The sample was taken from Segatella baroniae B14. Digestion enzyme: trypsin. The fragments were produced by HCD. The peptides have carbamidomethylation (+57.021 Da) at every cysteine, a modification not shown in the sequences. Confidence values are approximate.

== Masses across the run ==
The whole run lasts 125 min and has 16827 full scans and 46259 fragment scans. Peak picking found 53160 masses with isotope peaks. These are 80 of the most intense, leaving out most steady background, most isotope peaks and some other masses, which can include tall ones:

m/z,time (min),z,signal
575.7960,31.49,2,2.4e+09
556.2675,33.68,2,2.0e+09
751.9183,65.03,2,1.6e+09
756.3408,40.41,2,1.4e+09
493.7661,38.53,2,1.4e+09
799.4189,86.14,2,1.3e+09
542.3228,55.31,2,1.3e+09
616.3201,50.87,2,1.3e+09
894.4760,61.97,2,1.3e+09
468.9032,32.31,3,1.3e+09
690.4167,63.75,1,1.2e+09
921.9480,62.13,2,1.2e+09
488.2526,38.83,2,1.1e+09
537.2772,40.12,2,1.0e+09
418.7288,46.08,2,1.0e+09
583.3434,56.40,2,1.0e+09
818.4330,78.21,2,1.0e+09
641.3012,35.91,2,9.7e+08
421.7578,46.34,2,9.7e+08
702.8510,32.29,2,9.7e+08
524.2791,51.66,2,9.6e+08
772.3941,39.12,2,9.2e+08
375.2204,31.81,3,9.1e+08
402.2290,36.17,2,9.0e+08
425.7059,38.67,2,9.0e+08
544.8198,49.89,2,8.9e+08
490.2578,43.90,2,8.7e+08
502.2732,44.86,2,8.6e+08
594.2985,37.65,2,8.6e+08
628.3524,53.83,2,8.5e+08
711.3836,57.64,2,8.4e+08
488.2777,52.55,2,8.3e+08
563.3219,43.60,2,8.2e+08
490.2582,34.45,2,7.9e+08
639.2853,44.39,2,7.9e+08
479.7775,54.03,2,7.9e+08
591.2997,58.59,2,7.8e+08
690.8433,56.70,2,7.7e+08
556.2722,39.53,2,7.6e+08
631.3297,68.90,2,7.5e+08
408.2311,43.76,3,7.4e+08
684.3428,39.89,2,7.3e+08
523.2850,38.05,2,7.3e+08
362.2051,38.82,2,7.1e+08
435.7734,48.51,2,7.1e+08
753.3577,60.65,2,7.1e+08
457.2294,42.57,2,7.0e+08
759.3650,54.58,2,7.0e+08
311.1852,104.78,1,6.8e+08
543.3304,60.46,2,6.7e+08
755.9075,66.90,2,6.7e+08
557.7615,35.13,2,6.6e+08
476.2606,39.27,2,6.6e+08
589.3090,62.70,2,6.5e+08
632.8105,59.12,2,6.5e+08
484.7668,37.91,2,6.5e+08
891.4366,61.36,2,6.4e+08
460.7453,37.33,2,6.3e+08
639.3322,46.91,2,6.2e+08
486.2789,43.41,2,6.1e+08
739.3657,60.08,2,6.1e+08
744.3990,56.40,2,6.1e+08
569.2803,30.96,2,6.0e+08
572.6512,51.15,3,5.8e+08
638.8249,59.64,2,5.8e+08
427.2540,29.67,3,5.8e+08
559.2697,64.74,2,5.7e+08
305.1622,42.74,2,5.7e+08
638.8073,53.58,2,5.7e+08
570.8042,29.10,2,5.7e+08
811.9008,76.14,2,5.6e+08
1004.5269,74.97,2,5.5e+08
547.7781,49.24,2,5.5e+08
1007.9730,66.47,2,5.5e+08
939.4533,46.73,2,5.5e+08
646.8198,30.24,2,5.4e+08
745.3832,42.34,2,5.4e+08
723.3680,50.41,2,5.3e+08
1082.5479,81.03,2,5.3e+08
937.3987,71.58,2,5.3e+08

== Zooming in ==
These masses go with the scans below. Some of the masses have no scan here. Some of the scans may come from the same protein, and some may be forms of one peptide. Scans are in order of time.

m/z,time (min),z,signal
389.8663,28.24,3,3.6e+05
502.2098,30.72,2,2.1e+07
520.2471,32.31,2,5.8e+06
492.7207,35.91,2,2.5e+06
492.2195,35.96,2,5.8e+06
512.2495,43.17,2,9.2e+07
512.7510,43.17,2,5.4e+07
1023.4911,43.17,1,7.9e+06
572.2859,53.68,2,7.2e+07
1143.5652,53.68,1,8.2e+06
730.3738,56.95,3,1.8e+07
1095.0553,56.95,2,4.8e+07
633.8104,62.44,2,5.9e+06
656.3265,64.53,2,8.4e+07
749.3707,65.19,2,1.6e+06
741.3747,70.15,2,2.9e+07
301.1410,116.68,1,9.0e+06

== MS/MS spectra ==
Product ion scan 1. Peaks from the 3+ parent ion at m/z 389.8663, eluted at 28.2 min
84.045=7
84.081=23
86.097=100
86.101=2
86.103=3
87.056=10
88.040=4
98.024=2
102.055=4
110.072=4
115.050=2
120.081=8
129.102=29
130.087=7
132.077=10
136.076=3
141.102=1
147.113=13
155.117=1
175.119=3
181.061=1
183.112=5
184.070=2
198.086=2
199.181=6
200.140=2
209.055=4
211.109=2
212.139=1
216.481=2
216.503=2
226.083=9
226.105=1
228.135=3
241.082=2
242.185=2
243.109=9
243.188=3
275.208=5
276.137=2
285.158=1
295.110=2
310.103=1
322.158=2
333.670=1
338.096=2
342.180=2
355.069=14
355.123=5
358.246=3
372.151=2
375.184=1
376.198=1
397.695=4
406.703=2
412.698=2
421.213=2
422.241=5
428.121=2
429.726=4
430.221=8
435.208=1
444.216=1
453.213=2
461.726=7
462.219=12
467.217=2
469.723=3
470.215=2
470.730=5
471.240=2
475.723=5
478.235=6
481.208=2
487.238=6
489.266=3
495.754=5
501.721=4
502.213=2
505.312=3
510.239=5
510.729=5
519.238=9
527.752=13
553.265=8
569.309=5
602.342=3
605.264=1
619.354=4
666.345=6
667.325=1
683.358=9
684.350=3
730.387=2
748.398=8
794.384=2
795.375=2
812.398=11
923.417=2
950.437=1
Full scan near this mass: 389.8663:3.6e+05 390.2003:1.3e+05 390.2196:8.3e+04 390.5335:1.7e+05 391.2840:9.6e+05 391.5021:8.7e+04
Peaks accounted for:
84.05,immonium E-H2O
84.08,immonium K-NH3
86.10,immonium L/I
87.06,immonium N
102.06,immonium E
120.08,immonium F
129.10,y1-H2O+
130.09,y1-NH3+
147.11,y1+
200.14,a2+
211.11,b2-NH3+
228.14,b2+
243.11,NQ internal
275.21,y2+
276.14,M(+15.99)K internal
285.16,y4++
295.11,FM(+15.99) internal
333.67,y5-NH3++
342.18,y5++
358.25,y3-CH4SO+
372.15,NQE internal
397.70,y6-H2O++
406.70,y6++
422.24,y3+
461.73,y7-H2O++
462.22,y7-NH3++
467.22,b4-H2O+
470.73,y7++
495.75,y8-CH4SO++
505.31,y4-CH4SO+
519.24,y8-NH3++
527.75,y8++
569.31,y4+
619.35,y5-CH4SO+
683.36,y5+
748.40,y6-CH4SO+
794.38,y6-H2O+
795.38,y6-NH3+
812.40,y6+
923.42,y7-NH3+
Proposed peptide: INQENFM(+15.99)KK (prob. 99%)
From: TonB-dependent outer membrane receptor (PBR_2400, D8DUK7, Segatella baroniae)

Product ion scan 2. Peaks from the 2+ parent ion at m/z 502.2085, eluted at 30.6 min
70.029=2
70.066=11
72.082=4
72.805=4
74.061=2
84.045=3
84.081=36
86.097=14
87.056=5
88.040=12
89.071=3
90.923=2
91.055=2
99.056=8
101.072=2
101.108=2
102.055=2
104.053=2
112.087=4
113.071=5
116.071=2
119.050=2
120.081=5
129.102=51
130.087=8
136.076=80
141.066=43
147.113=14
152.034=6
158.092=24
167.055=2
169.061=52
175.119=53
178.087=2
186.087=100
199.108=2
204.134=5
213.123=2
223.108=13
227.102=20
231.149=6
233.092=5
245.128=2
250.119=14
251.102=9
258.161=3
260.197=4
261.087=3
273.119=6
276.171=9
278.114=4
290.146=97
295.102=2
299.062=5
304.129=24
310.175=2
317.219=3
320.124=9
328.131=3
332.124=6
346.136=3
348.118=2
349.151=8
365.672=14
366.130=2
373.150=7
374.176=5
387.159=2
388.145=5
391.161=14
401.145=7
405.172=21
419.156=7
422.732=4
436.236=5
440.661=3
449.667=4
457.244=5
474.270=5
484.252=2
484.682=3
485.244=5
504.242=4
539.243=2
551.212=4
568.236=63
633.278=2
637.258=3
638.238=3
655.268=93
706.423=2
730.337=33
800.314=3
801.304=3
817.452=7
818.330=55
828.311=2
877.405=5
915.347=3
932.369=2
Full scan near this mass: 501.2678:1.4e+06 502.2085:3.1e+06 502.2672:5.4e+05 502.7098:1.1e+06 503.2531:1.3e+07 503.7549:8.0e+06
Peaks accounted for:
87.06,immonium N
88.04,immonium D
112.09,immonium R-NH3
136.08,immonium Y
158.09,a2+
169.06,b2-NH3+
175.12,y1+
186.09,b2+
223.11,YS-CO internal
233.09,YS-H2O internal
250.12,NY-CO internal
251.10,YS internal
273.12,y2-NH3+
278.11,NY internal
290.15,y2+
332.12,b3-NH3+
348.12,SYD-H2O internal
349.15,b3+
366.13,SYD internal
387.16,y3-H2O+
388.15,y3-NH3+
405.17,y3+
419.16,b4-NH3+
551.21,y4-NH3+
568.24,y4+
637.26,y5-H2O+
638.24,y5-NH3+
655.27,y5+
800.31,y6-H2O+
801.30,y6-NH3+
818.33,y6+
915.35,y7-NH3+
932.37,y7+
Proposed peptide: ANYSYDDR (prob. 99%)
From: TonB-dependent outer membrane receptor (PBR_2400, D8DUK7, Segatella baroniae)

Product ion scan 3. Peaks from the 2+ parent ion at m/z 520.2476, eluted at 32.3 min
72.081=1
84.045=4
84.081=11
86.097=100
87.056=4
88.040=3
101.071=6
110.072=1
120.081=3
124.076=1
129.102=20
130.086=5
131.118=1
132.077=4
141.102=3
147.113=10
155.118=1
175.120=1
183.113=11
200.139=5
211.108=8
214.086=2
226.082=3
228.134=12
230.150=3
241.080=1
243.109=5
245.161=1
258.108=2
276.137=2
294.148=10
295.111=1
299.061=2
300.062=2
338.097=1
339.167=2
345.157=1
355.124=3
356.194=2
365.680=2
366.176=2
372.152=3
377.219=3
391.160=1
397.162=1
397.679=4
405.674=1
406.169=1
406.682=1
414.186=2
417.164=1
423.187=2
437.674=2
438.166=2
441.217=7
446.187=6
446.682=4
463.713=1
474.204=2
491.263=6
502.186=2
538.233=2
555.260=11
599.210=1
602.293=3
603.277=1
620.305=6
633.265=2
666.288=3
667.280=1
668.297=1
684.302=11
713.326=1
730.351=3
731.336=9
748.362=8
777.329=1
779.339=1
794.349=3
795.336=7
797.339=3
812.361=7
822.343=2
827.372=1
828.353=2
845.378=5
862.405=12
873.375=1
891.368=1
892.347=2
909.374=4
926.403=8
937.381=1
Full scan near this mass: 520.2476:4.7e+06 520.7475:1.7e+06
Compared with scan 1, this peptide measures about 128.10 Da lighter. Recurring here: scan 1's b2+ and y1+. Moved by the same mass, divided by the ion's charge: that scan's y3+ to 294.15 (y2+ here), y4+ to 441.22 (y3+ here), y5+ to 555.26 (y4+ here), y6+ to 684.30 (y5+ here), y7++ to 406.68 (y6++ here).
Peaks accounted for:
84.05,immonium E-H2O
84.08,immonium K-NH3
86.10,immonium L/I
87.06,immonium N
101.07,immonium Q
120.08,immonium F
129.10,y1-H2O+
130.09,y1-NH3+
147.11,y1+
200.14,a2+
211.11,b2-NH3+
228.13,b2+
230.15,y2-CH4SO+
243.11,NQ internal
258.11,QE internal
276.14,y2-H2O+
294.15,y2+
295.11,FM(+15.99) internal
339.17,b3-NH3+
356.19,b3+
372.15,NQE internal
377.22,y3-CH4SO+
391.16,ENF internal
397.68,y6-H2O++
406.68,y6++
441.22,y3+
491.26,y4-CH4SO+
538.23,y4-NH3+
555.26,y4+
620.31,y5-CH4SO+
666.29,y5-H2O+
667.28,y5-NH3+
684.30,y5+
748.36,y6-CH4SO+
794.35,y6-H2O+
795.34,y6-NH3+
812.36,y6+
862.41,y7-CH4SO+
909.37,y7-NH3+
926.40,y7+
Proposed peptide: INQENFM(+15.99)K (prob. 99%)
From: TonB-dependent outer membrane receptor (PBR_2400, D8DUK7, Segatella baroniae)

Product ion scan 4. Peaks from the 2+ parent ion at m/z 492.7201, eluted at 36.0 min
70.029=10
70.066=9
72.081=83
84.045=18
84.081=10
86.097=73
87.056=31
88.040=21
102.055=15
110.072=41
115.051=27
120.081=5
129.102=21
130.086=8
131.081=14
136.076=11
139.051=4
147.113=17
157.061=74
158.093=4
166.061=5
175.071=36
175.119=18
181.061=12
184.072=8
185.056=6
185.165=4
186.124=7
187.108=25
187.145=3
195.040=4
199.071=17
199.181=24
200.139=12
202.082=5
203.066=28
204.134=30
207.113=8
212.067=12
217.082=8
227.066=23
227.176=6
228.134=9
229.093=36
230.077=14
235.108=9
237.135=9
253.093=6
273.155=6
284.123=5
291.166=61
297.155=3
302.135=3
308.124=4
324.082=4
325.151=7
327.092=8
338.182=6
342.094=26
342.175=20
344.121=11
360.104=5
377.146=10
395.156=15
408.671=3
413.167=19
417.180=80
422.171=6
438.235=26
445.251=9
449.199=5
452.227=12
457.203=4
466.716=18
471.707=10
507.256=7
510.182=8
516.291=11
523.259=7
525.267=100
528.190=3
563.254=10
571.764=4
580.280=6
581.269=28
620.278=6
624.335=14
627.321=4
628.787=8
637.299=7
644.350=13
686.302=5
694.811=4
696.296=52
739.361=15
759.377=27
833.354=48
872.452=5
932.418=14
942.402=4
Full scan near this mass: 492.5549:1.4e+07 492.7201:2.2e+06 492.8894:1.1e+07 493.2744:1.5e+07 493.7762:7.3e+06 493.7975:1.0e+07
Peaks accounted for:
72.08,immonium V
84.05,immonium E-H2O
84.08,immonium K-NH3
88.04,immonium D
102.06,a1+
120.08,immonium F
129.10,y1-H2O+
130.09,y1-NH3+
147.11,y1+
186.12,y2-H2O+
187.11,y2-NH3+
204.13,y2+
217.08,a2+
227.07,b2-H2O+
273.16,y3-H2O+
284.12,DVS-H2O internal
291.17,y3+
302.14,DVS internal
342.09,b3-H2O+
360.10,b3+
438.24,y4+
507.26,y5-H2O+
525.27,y5+
528.19,b5-H2O+
624.34,y6+
739.36,y7+
Proposed peptide: EDDVSFSGK selected as M+1 (prob. 99%)
From: TonB-dependent outer membrane receptor (PBR_2400, D8DUK7, Segatella baroniae)

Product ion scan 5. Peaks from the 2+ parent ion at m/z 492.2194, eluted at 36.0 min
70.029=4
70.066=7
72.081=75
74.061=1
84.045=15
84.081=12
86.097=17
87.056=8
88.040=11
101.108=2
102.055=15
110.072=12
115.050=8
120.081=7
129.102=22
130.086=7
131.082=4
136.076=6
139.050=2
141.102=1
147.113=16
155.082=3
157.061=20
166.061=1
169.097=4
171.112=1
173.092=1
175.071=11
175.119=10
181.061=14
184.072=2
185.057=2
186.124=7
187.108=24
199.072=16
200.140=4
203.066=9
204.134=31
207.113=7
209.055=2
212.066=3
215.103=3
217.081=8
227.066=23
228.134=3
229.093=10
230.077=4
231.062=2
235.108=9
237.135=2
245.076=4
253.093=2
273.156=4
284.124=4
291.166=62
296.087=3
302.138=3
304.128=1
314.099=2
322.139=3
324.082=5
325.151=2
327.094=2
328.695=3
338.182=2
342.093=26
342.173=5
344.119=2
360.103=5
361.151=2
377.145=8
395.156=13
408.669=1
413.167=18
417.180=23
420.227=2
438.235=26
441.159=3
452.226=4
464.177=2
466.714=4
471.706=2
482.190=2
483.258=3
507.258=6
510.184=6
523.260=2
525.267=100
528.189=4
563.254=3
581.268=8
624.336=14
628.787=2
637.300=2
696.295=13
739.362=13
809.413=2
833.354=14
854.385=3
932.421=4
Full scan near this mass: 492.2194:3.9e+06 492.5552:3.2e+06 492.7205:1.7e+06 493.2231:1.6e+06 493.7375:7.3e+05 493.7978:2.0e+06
Peaks accounted for:
72.08,immonium V
84.05,immonium E-H2O
84.08,immonium K-NH3
88.04,immonium D
101.11,immonium K
102.06,a1+
120.08,immonium F
129.10,y1-H2O+
130.09,y1-NH3+
147.11,y1+
186.12,y2-H2O+
187.11,y2-NH3+
204.13,y2+
207.11,SF-CO internal
215.10,DV internal
217.08,a2+
227.07,b2-H2O+
231.06,DD internal
235.11,SF internal
245.08,b2+
273.16,y3-H2O+
291.17,y3+
304.13,SFS-H2O internal
322.14,SFS internal
342.09,b3-H2O+
360.10,b3+
420.23,y4-H2O+
438.24,y4+
441.16,b4-H2O+
507.26,y5-H2O+
525.27,y5+
528.19,b5-H2O+
624.34,y6+
739.36,y7+
854.39,y8+
Proposed peptide: EDDVSFSGK (prob. 99%)
From: TonB-dependent outer membrane receptor (PBR_2400, D8DUK7, Segatella baroniae)
Probably mixed in: SDNNLVHDENYR (3+), giving y1+ 175.12, b2+ 203.07, y2+ 338.18, y3+ 452.23, y4+ 581.27, y5+ 696.30, y6+ 833.35, y7+ 932.42

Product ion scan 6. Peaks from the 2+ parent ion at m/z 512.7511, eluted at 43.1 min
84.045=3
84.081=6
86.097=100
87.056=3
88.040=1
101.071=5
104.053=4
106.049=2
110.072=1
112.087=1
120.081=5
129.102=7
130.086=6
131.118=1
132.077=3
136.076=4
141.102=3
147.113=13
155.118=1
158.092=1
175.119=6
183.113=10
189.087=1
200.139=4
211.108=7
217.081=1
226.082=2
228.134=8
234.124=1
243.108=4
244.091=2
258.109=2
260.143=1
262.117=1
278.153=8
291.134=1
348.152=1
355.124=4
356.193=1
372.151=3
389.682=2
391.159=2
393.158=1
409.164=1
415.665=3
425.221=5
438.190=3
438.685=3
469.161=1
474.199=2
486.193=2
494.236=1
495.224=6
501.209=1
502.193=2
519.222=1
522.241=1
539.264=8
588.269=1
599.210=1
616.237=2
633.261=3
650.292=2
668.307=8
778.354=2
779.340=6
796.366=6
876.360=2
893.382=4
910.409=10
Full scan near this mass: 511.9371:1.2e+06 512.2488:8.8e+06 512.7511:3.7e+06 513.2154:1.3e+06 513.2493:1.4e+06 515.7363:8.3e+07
Peaks accounted for:
84.05,immonium E-H2O
84.08,immonium K-NH3
86.10,immonium L/I
87.06,immonium N
101.07,immonium Q
104.05,immonium M
120.08,immonium F
129.10,y1-H2O+
130.09,y1-NH3+
147.11,y1+
200.14,a2+
211.11,b2-NH3+
226.08,EN-H2O internal
228.13,b2+
234.12,NF-CO internal
243.11,NQ internal
244.09,EN internal
258.11,QE internal
260.14,y2-H2O+
262.12,NF internal
278.15,y2+
356.19,b3+
372.15,NQE internal
389.68,y6-H2O++
391.16,ENF internal
393.16,NFM internal
425.22,y3+
486.19,NQEN internal
519.22,QENF internal
522.24,y4-NH3+
539.26,y4+
650.29,y5-H2O+
668.31,y5+
778.35,y6-H2O+
779.34,y6-NH3+
796.37,y6+
893.38,y7-NH3+
910.41,y7+
Proposed peptide: INQENFMK selected as M+1 (prob. 99%)
From: TonB-dependent outer membrane receptor (PBR_2400, D8DUK7, Segatella baroniae)

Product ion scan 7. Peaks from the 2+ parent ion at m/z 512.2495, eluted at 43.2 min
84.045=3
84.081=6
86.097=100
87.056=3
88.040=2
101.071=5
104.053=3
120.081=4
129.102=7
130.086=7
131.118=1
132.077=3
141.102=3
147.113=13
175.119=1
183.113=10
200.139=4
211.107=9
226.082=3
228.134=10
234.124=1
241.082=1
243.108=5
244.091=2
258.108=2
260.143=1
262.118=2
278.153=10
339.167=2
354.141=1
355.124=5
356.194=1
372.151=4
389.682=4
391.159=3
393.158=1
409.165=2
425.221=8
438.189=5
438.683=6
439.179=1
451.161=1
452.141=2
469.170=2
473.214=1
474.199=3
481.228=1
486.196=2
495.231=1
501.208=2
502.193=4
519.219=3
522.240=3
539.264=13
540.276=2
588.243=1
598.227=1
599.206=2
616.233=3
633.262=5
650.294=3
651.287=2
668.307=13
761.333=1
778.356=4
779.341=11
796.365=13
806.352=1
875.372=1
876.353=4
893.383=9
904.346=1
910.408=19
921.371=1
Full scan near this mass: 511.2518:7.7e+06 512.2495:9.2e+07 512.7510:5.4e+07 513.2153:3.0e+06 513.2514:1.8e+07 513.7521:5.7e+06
Relative to scan 3, the neutral mass is about 16.00 Da lighter. The peaks in common include that scan's b2+, b3+ and y1+. Moved by the same mass: scan 3's y2+ to 278.15, y3+ to 425.22, y4+ to 539.26, y5+ to 668.31, y6+ to 796.37.
Peaks accounted for:
84.05,immonium E-H2O
84.08,immonium K-NH3
86.10,immonium L/I
87.06,immonium N
101.07,immonium Q
104.05,immonium M
120.08,immonium F
129.10,y1-H2O+
130.09,y1-NH3+
147.11,y1+
200.14,a2+
211.11,b2-NH3+
226.08,EN-H2O internal
228.13,b2+
234.12,NF-CO internal
243.11,NQ internal
244.09,EN internal
258.11,QE internal
260.14,y2-H2O+
262.12,NF internal
278.15,y2+
339.17,b3-NH3+
354.14,NQE-H2O internal
356.19,b3+
372.15,NQE internal
389.68,y6-H2O++
391.16,ENF internal
393.16,NFM internal
425.22,y3+
486.20,NQEN internal
519.22,QENF internal
522.24,y4-NH3+
539.26,y4+
650.29,y5-H2O+
668.31,y5+
778.36,y6-H2O+
779.34,y6-NH3+
796.37,y6+
893.38,y7-NH3+
910.41,y7+
Proposed peptide: INQENFMK (prob. 99%)
From: TonB-dependent outer membrane receptor (PBR_2400, D8DUK7, Segatella baroniae)

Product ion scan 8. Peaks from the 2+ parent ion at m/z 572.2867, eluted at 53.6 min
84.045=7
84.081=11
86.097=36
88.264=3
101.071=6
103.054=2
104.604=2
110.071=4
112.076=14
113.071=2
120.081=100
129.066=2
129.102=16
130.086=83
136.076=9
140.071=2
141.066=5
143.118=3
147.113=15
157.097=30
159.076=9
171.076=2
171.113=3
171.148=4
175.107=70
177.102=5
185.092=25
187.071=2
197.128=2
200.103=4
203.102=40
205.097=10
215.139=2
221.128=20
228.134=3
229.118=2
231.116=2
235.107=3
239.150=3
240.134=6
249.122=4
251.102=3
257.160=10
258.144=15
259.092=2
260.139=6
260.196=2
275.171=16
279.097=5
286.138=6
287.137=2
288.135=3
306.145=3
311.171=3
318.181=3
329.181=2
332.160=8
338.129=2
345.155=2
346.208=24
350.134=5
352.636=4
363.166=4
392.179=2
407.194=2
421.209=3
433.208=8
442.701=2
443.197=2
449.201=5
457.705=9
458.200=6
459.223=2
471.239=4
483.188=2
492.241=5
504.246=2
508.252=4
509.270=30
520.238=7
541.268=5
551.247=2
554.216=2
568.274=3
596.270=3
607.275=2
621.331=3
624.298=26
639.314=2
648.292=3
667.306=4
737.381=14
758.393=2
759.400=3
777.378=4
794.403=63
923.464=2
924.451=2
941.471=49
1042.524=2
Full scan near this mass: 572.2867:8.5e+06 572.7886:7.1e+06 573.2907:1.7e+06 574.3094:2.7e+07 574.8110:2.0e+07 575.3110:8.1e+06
Peaks accounted for:
84.05,immonium Q-NH3
84.08,immonium K-NH3
86.10,immonium L/I
101.07,immonium Q
120.08,immonium F
129.10,y1-H2O+
130.09,y1-NH3+
136.08,immonium Y
143.12,GL-CO internal
147.11,y1+
171.11,GL internal
175.11,a2+
177.10,FG-CO internal
185.09,b2-H2O+
200.10,AQ internal
203.10,b2+
205.10,FG internal
221.13,TF-CO internal
229.12,LD internal
235.11,YA internal
249.12,TF internal
251.10,DY-CO internal
257.16,y2-H2O+
258.14,y2-NH3+
275.17,y2+
279.10,DY internal
286.14,GLD internal
288.14,TFG-H2O internal
306.15,TFG internal
318.18,FGL internal
329.18,y3-NH3+
332.16,b3-H2O+
346.21,y3+
350.13,DYA internal
363.17,YAQ internal
392.18,LDY internal
407.19,b4+
433.21,FGLD internal
449.20,GLDY internal
471.24,y8++
492.24,y4-NH3+
509.27,y4+
607.28,y5-NH3+
624.30,y5+
737.38,y6+
777.38,y7-NH3+
794.40,y7+
923.46,y8-H2O+
924.45,y8-NH3+
941.47,y8+
1042.52,y9+
Proposed peptide: TTFGLDYAQK (prob. 99%)
From: TonB-dependent outer membrane receptor (PBR_2400, D8DUK7, Segatella baroniae)

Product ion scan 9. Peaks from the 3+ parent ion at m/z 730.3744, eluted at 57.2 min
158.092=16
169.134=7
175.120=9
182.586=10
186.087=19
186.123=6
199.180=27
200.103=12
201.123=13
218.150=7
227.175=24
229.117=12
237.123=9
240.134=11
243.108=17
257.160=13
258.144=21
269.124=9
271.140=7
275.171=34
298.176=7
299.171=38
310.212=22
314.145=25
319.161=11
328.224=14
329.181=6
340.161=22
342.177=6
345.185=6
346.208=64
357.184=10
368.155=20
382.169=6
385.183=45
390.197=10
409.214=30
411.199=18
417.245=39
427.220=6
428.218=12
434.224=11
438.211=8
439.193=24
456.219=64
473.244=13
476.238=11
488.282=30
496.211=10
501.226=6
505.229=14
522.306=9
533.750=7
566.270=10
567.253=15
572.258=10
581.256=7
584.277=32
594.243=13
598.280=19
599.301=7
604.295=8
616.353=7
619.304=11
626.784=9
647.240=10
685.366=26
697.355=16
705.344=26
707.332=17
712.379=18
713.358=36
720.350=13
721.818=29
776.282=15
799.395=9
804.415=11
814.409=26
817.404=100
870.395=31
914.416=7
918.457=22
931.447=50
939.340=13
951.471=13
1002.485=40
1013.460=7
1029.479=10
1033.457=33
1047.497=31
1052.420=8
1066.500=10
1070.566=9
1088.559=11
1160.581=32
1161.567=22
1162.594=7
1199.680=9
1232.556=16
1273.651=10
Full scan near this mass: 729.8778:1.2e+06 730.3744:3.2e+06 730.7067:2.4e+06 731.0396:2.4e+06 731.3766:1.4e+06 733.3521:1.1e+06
Peaks accounted for:
199.18,a2+
201.12,y2-NH3+
218.15,y2+
227.18,b2+
271.14,GNV internal
298.18,PVT internal
310.21,b3-H2O+
328.22,b3+
329.18,y3-H2O+
342.18,GNVA internal
427.22,PVTE internal
434.22,y4+
598.28,PVTEGN internal
599.30,y12-H2O++
619.30,y6+
720.35,y7+
799.40,y8-H2O+
817.40,y8+
914.42,y9-NH3+
931.45,y9+
1002.49,y10+
1088.56,b10+
Proposed peptide: ILTYPVTEGNVANPTNASEAK (prob. 99%)
From: TonB-dependent outer membrane receptor (PBR_2400, D8DUK7, Segatella baroniae)

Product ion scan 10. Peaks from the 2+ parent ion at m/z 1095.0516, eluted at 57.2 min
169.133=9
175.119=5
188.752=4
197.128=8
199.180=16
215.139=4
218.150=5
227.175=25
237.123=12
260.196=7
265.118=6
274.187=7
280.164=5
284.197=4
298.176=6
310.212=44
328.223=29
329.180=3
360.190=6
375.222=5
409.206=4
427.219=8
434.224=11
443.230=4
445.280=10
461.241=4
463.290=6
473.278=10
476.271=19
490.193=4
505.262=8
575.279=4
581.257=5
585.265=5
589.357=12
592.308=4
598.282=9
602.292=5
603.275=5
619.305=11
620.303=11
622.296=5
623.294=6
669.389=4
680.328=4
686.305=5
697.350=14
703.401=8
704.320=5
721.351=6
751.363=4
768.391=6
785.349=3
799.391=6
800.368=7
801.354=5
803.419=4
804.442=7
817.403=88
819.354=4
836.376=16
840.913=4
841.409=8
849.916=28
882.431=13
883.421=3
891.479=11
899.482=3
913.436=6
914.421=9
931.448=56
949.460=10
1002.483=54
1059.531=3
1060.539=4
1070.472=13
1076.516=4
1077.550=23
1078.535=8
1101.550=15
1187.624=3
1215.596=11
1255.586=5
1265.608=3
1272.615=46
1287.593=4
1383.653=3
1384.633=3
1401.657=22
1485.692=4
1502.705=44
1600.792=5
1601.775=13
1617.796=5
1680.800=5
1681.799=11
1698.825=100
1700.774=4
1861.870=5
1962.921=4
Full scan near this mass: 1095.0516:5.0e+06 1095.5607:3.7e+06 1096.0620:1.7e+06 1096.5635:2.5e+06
Same neutral mass as scan 9, at another charge and at about the same time. The peaks in common include scan 9's b2+, b3+, y2+, y4+, y6+, y8+, y9+ and y10+.
Peaks accounted for:
169.13,PV-CO internal
197.13,PV internal
199.18,a2+
215.14,LT internal
218.15,y2+
227.18,b2+
237.12,TY-CO internal
265.12,TY internal
280.16,PVT-H2O internal
298.18,PVT internal
310.21,b3-H2O+
328.22,b3+
329.18,y3-H2O+
360.19,YPV internal
427.22,PVTE internal
434.22,y4+
461.24,TYPV internal
473.28,b4-H2O+
505.26,y5+
598.28,PVTEGN internal
619.31,y6+
799.39,y8-H2O+
817.40,y8+
840.91,y17-H2O++
841.41,y17-NH3++
849.92,y17++
899.48,b8-H2O+
913.44,y9-H2O+
914.42,y9-NH3+
931.45,y9+
1002.48,y10+
1101.55,y11+
1187.62,b11+
1215.60,y12+
1255.59,y13-NH3+
1272.62,y13+
1383.65,y14-H2O+
1384.63,y14-NH3+
1401.66,y14+
1502.71,y15+
1601.78,y16+
1681.80,y17-NH3+
1698.83,y17+
1962.92,y19+
Proposed peptide: ILTYPVTEGNVANPTNASEAK (prob. 99%)
From: TonB-dependent outer membrane receptor (PBR_2400, D8DUK7, Segatella baroniae)

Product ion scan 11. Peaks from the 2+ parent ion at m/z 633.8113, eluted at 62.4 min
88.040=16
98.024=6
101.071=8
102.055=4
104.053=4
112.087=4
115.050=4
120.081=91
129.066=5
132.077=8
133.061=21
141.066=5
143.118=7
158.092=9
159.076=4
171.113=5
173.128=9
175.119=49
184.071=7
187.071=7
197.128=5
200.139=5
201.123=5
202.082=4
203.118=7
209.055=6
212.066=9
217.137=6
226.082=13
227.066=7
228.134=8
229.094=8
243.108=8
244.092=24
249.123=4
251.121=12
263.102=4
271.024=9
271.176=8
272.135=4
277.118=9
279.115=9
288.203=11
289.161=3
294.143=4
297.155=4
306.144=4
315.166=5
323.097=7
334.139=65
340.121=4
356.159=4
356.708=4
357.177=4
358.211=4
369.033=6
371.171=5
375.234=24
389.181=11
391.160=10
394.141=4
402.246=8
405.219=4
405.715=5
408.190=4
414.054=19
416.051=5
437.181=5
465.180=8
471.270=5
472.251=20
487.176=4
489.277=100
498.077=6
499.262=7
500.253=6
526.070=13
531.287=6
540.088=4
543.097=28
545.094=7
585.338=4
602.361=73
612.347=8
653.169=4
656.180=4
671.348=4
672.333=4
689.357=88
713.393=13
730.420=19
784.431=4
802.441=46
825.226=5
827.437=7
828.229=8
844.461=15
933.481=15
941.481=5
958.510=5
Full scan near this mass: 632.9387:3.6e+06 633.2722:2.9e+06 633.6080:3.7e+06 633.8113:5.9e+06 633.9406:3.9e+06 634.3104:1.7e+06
Peaks accounted for:
88.04,immonium D
102.06,immonium E
104.05,immonium M
112.09,immonium R-NH3
120.08,immonium F
158.09,y1-NH3+
159.08,a2+
175.12,y1+
187.07,b2+
272.14,y2-NH3+
289.16,y2+
306.14,a3+
334.14,b3+
357.18,ELN internal
394.14,DFM internal
402.25,y3+
437.18,a4+
465.18,b4+
531.29,y4+
671.35,y6-H2O+
672.33,y6-NH3+
689.36,y6+
784.43,y7-H2O+
802.44,y7+
933.48,y8+
Proposed peptide: ADFMIGTELNR (prob. 99%)
From: TonB-dependent outer membrane receptor (PBR_2400, D8DUK7, Segatella baroniae)

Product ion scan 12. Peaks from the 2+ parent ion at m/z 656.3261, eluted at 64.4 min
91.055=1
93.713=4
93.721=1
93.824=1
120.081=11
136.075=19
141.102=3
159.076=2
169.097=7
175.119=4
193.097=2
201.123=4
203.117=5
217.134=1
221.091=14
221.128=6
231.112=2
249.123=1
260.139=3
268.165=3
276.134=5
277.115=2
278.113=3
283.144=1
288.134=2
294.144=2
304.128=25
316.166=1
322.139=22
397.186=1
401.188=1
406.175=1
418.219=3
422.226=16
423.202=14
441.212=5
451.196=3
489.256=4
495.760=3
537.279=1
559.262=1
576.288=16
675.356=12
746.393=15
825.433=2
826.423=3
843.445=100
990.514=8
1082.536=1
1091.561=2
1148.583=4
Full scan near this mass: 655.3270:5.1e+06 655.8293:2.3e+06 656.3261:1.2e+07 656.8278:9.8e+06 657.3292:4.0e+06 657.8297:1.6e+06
Peaks accounted for:
120.08,immonium F
136.08,immonium Y
141.10,PA-CO internal
159.08,GT internal
169.10,PA internal
175.12,y1+
193.10,a2+
221.09,b2+
221.13,TF-CO internal
231.11,TF-H2O internal
249.12,TF internal
268.17,PAV internal
294.14,a3+
304.13,b3-H2O+
316.17,FPA internal
322.14,b3+
401.19,y3-NH3+
418.22,y3+
422.23,y8++
451.20,b4-H2O+
489.26,y4+
495.76,y9++
537.28,y10-H2O++
559.26,y5-NH3+
576.29,y5+
675.36,y6+
746.39,y7+
825.43,y8-H2O+
826.42,y8-NH3+
843.45,y8+
990.51,y9+
1091.56,y10+
1148.58,y11+
Proposed peptide: YGTFPAVSAGWR (prob. 99%)
From: TonB-dependent outer membrane receptor (PBR_2400, D8DUK7, Segatella baroniae)

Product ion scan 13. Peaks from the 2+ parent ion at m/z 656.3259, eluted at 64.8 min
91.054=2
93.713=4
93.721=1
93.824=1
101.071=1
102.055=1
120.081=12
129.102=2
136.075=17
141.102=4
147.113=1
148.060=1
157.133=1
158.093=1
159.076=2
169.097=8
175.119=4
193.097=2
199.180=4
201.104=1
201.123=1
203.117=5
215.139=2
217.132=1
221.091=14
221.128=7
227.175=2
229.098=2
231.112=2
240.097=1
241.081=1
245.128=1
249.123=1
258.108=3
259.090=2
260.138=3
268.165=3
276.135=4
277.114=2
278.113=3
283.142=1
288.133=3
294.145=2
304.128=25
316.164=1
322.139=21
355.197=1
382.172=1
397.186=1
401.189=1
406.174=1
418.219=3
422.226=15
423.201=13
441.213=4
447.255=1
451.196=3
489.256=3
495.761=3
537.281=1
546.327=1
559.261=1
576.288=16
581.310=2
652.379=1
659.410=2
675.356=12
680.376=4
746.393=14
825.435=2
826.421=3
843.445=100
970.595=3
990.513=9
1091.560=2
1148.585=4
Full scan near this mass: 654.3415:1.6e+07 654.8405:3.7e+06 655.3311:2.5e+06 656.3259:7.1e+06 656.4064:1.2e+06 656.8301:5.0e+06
Same precursor as scan 12 and at about the same time. Shared peaks include that scan's y6+, y7+, y8+, y8++, y9+, y9++, y10+ and y11+.
Peaks accounted for:
120.08,immonium F
136.08,immonium Y
141.10,PA-CO internal
158.09,y1-NH3+
159.08,GT internal
169.10,PA internal
175.12,y1+
193.10,a2+
217.13,FP-CO internal
221.09,b2+
221.13,TF-CO internal
231.11,TF-H2O internal
245.13,FP internal
249.12,TF internal
268.17,PAV internal
294.15,a3+
304.13,b3-H2O+
316.16,FPA internal
322.14,b3+
355.20,PAVS internal
401.19,y3-NH3+
418.22,y3+
422.23,y8++
451.20,b4-H2O+
489.26,y4+
495.76,y9++
537.28,y10-H2O++
559.26,y5-NH3+
576.29,y5+
675.36,y6+
746.39,y7+
825.44,y8-H2O+
826.42,y8-NH3+
843.45,y8+
990.51,y9+
1091.56,y10+
1148.59,y11+
Proposed peptide: YGTFPAVSAGWR (prob. 99%)
From: TonB-dependent outer membrane receptor (PBR_2400, D8DUK7, Segatella baroniae)

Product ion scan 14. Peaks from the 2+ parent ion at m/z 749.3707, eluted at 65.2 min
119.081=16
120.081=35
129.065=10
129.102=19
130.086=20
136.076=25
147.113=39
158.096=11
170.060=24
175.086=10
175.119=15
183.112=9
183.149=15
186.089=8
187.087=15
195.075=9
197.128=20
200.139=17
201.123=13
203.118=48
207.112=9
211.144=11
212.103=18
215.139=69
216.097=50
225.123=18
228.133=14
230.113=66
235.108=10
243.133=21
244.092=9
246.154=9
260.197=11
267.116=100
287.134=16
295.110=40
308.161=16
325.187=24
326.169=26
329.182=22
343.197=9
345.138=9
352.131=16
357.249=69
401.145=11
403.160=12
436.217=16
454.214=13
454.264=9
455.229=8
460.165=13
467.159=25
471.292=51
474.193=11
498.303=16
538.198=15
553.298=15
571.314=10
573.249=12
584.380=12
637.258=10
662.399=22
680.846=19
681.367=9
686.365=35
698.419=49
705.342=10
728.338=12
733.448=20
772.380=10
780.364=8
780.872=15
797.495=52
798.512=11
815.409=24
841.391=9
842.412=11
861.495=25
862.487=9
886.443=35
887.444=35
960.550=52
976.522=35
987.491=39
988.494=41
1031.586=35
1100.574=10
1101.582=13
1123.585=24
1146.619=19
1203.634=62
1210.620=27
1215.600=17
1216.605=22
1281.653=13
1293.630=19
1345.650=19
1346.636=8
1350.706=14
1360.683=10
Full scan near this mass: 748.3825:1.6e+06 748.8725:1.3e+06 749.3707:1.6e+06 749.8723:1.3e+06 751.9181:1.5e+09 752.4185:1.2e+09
Peaks accounted for:
120.08,immonium F
129.10,y1-H2O+
130.09,y1-NH3+
136.08,immonium Y
147.11,y1+
244.09,GDA internal
260.20,y2+
267.12,a2+
295.11,b2+
325.19,INP internal
352.13,b3+
357.25,y3+
403.16,b4-CH4SO+
454.26,y4-NH3+
467.16,b4+
471.29,y4+
538.20,b5+
584.38,y5+
637.26,b6-CH4SO+
698.42,y6+
797.50,y7+
960.55,y8+
1031.59,y9+
1146.62,y10+
1203.63,y11+
1350.71,y12+
Proposed peptide: M(+15.99)FGDAYVNINPIK (prob. 99%)
From: TonB-dependent outer membrane receptor (PBR_2400, D8DUK7, Segatella baroniae)

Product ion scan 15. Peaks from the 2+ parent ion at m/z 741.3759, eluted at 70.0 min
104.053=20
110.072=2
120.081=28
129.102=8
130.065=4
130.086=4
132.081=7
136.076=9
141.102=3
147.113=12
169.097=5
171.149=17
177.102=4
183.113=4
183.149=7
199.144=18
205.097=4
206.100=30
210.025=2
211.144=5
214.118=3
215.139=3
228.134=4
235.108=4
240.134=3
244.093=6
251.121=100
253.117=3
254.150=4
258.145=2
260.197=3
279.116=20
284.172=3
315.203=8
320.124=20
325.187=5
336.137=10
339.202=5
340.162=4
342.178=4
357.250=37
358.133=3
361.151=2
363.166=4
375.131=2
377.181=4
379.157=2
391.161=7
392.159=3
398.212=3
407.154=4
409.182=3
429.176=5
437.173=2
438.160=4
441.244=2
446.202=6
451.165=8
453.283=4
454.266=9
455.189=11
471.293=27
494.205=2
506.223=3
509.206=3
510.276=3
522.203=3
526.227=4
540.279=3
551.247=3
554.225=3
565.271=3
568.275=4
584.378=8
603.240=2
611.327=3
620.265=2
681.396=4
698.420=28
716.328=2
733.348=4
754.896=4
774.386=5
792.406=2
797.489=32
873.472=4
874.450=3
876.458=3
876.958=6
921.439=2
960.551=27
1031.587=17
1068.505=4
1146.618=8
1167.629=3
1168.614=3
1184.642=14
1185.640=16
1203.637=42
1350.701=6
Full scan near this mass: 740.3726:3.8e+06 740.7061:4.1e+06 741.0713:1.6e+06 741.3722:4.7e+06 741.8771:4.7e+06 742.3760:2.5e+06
Compared with scan 14, the neutral mass is about 15.99 Da lighter. The peaks in common include that scan's y5+, y6+, y7+, y8+, y9+, y10+, y11+ and y12+. Moved by the same mass: scan 14's b2+ to 279.12, b3+ to 336.14, b4+ to 451.17, b5+ to 522.20.
Peaks accounted for:
104.05,immonium M
120.08,immonium F
129.10,y1-H2O+
130.09,y1-NH3+
136.08,immonium Y
147.11,y1+
177.10,FG-CO internal
183.15,PI-CO internal
205.10,FG internal
211.14,PI internal
214.12,VN internal
228.13,NI internal
235.11,AY internal
244.09,GDA internal
251.12,a2+
260.20,y2+
279.12,b2+
320.12,FGD internal
325.19,INP internal
336.14,b3+
342.18,NIN internal
357.25,y3+
377.18,YVN internal
391.16,FGDA internal
407.15,GDAY internal
441.24,VNIN internal
451.17,b4+
453.28,y4-H2O+
454.27,y4-NH3+
471.29,y4+
494.21,a5+
522.20,b5+
584.38,y5+
681.40,y6-NH3+
698.42,y6+
797.49,y7+
960.55,y8+
1031.59,y9+
1146.62,y10+
1203.64,y11+
1350.70,y12+
Proposed peptide: MFGDAYVNINPIK (prob. 99%)
From: TonB-dependent outer membrane receptor (PBR_2400, D8DUK7, Segatella baroniae)
Probably mixed in: VVISAPAGNDLPTIVYNVNHK (3+), giving b2+ 199.14, y2+ 284.17, y3+ 398.21, y5+ 611.33, y6+ 774.39, y10+ 1184.64

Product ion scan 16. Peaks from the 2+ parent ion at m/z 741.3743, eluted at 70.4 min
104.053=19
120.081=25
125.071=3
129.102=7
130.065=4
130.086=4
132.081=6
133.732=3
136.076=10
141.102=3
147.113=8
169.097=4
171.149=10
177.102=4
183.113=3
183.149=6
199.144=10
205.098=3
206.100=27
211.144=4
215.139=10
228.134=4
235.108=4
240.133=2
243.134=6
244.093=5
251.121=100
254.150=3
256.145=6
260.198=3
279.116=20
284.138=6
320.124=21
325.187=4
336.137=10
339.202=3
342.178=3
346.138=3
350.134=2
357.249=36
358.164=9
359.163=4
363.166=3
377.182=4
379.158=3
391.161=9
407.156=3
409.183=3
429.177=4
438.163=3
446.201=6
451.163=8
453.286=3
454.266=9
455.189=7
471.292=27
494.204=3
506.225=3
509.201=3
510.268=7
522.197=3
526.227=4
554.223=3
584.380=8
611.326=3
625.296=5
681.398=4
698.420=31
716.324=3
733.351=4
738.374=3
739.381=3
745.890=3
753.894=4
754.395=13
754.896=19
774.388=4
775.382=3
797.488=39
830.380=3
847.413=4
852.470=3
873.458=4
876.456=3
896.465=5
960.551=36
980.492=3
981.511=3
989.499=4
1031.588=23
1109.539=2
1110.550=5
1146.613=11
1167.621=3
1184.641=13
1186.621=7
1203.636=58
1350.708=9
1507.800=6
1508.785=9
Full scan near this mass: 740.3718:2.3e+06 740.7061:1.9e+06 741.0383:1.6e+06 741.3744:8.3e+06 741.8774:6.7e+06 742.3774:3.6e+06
The same precursor as scan 15 and at about the same time. The peaks in common include scan 15's y5+, y6+, y7+, y8+, y9+, y10+, y11+ and y12+.
Peaks accounted for:
104.05,immonium M
120.08,immonium F
129.10,y1-H2O+
130.09,y1-NH3+
136.08,immonium Y
147.11,y1+
177.10,FG-CO internal
183.15,PI-CO internal
205.10,FG internal
211.14,PI internal
228.13,NI internal
235.11,AY internal
244.09,GDA internal
251.12,a2+
260.20,y2+
279.12,b2+
320.12,FGD internal
325.19,INP internal
336.14,b3+
342.18,NIN internal
350.13,DAY internal
357.25,y3+
377.18,YVN internal
391.16,FGDA internal
407.16,GDAY internal
451.16,b4+
454.27,y4-NH3+
471.29,y4+
494.20,a5+
522.20,b5+
584.38,y5+
681.40,y6-NH3+
698.42,y6+
797.49,y7+
960.55,y8+
1031.59,y9+
1146.61,y10+
1203.64,y11+
1350.71,y12+
Proposed peptide: MFGDAYVNINPIK (prob. 99%)
From: TonB-dependent outer membrane receptor (PBR_2400, D8DUK7, Segatella baroniae)

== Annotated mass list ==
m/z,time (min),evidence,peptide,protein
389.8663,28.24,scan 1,INQENFM(+15.99)KK,TonB-dependent outer membrane receptor (D8DUK7)
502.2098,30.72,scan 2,ANYSYDDR,TonB-dependent outer membrane receptor (D8DUK7)
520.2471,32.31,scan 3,INQENFM(+15.99)K,TonB-dependent outer membrane receptor (D8DUK7)
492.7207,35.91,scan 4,EDDVSFSGK selected as M+1,TonB-dependent outer membrane receptor (D8DUK7)
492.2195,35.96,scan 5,EDDVSFSGK,TonB-dependent outer membrane receptor (D8DUK7)
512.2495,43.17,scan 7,INQENFMK,TonB-dependent outer membrane receptor (D8DUK7)
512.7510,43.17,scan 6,INQENFMK selected as M+1,TonB-dependent outer membrane receptor (D8DUK7)
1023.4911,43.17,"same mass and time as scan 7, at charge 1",INQENFMK,TonB-dependent outer membrane receptor (D8DUK7)
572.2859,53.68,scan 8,TTFGLDYAQK,TonB-dependent outer membrane receptor (D8DUK7)
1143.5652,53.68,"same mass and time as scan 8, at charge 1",TTFGLDYAQK,TonB-dependent outer membrane receptor (D8DUK7)
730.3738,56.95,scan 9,ILTYPVTEGNVANPTNASEAK,TonB-dependent outer membrane receptor (D8DUK7)
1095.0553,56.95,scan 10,ILTYPVTEGNVANPTNASEAK,TonB-dependent outer membrane receptor (D8DUK7)
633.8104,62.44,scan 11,ADFMIGTELNR,TonB-dependent outer membrane receptor (D8DUK7)
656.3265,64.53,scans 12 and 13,YGTFPAVSAGWR,TonB-dependent outer membrane receptor (D8DUK7)
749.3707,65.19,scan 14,M(+15.99)FGDAYVNINPIK,TonB-dependent outer membrane receptor (D8DUK7)
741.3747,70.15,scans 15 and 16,MFGDAYVNINPIK,TonB-dependent outer membrane receptor (D8DUK7)
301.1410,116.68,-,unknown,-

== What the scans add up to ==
- Scans 1, 2, 3, 4, 5, 6, 7, 8, 9, 10, 11, 12, 13, 14, 15 and 16: 9 peptides of TonB-dependent outer membrane receptor (PBR_2400, D8DUK7, Segatella baroniae). These scans cover residues 437-449, 455-464, 468-488, 512-531, 570-577 and 598-618 of its 1023 residues.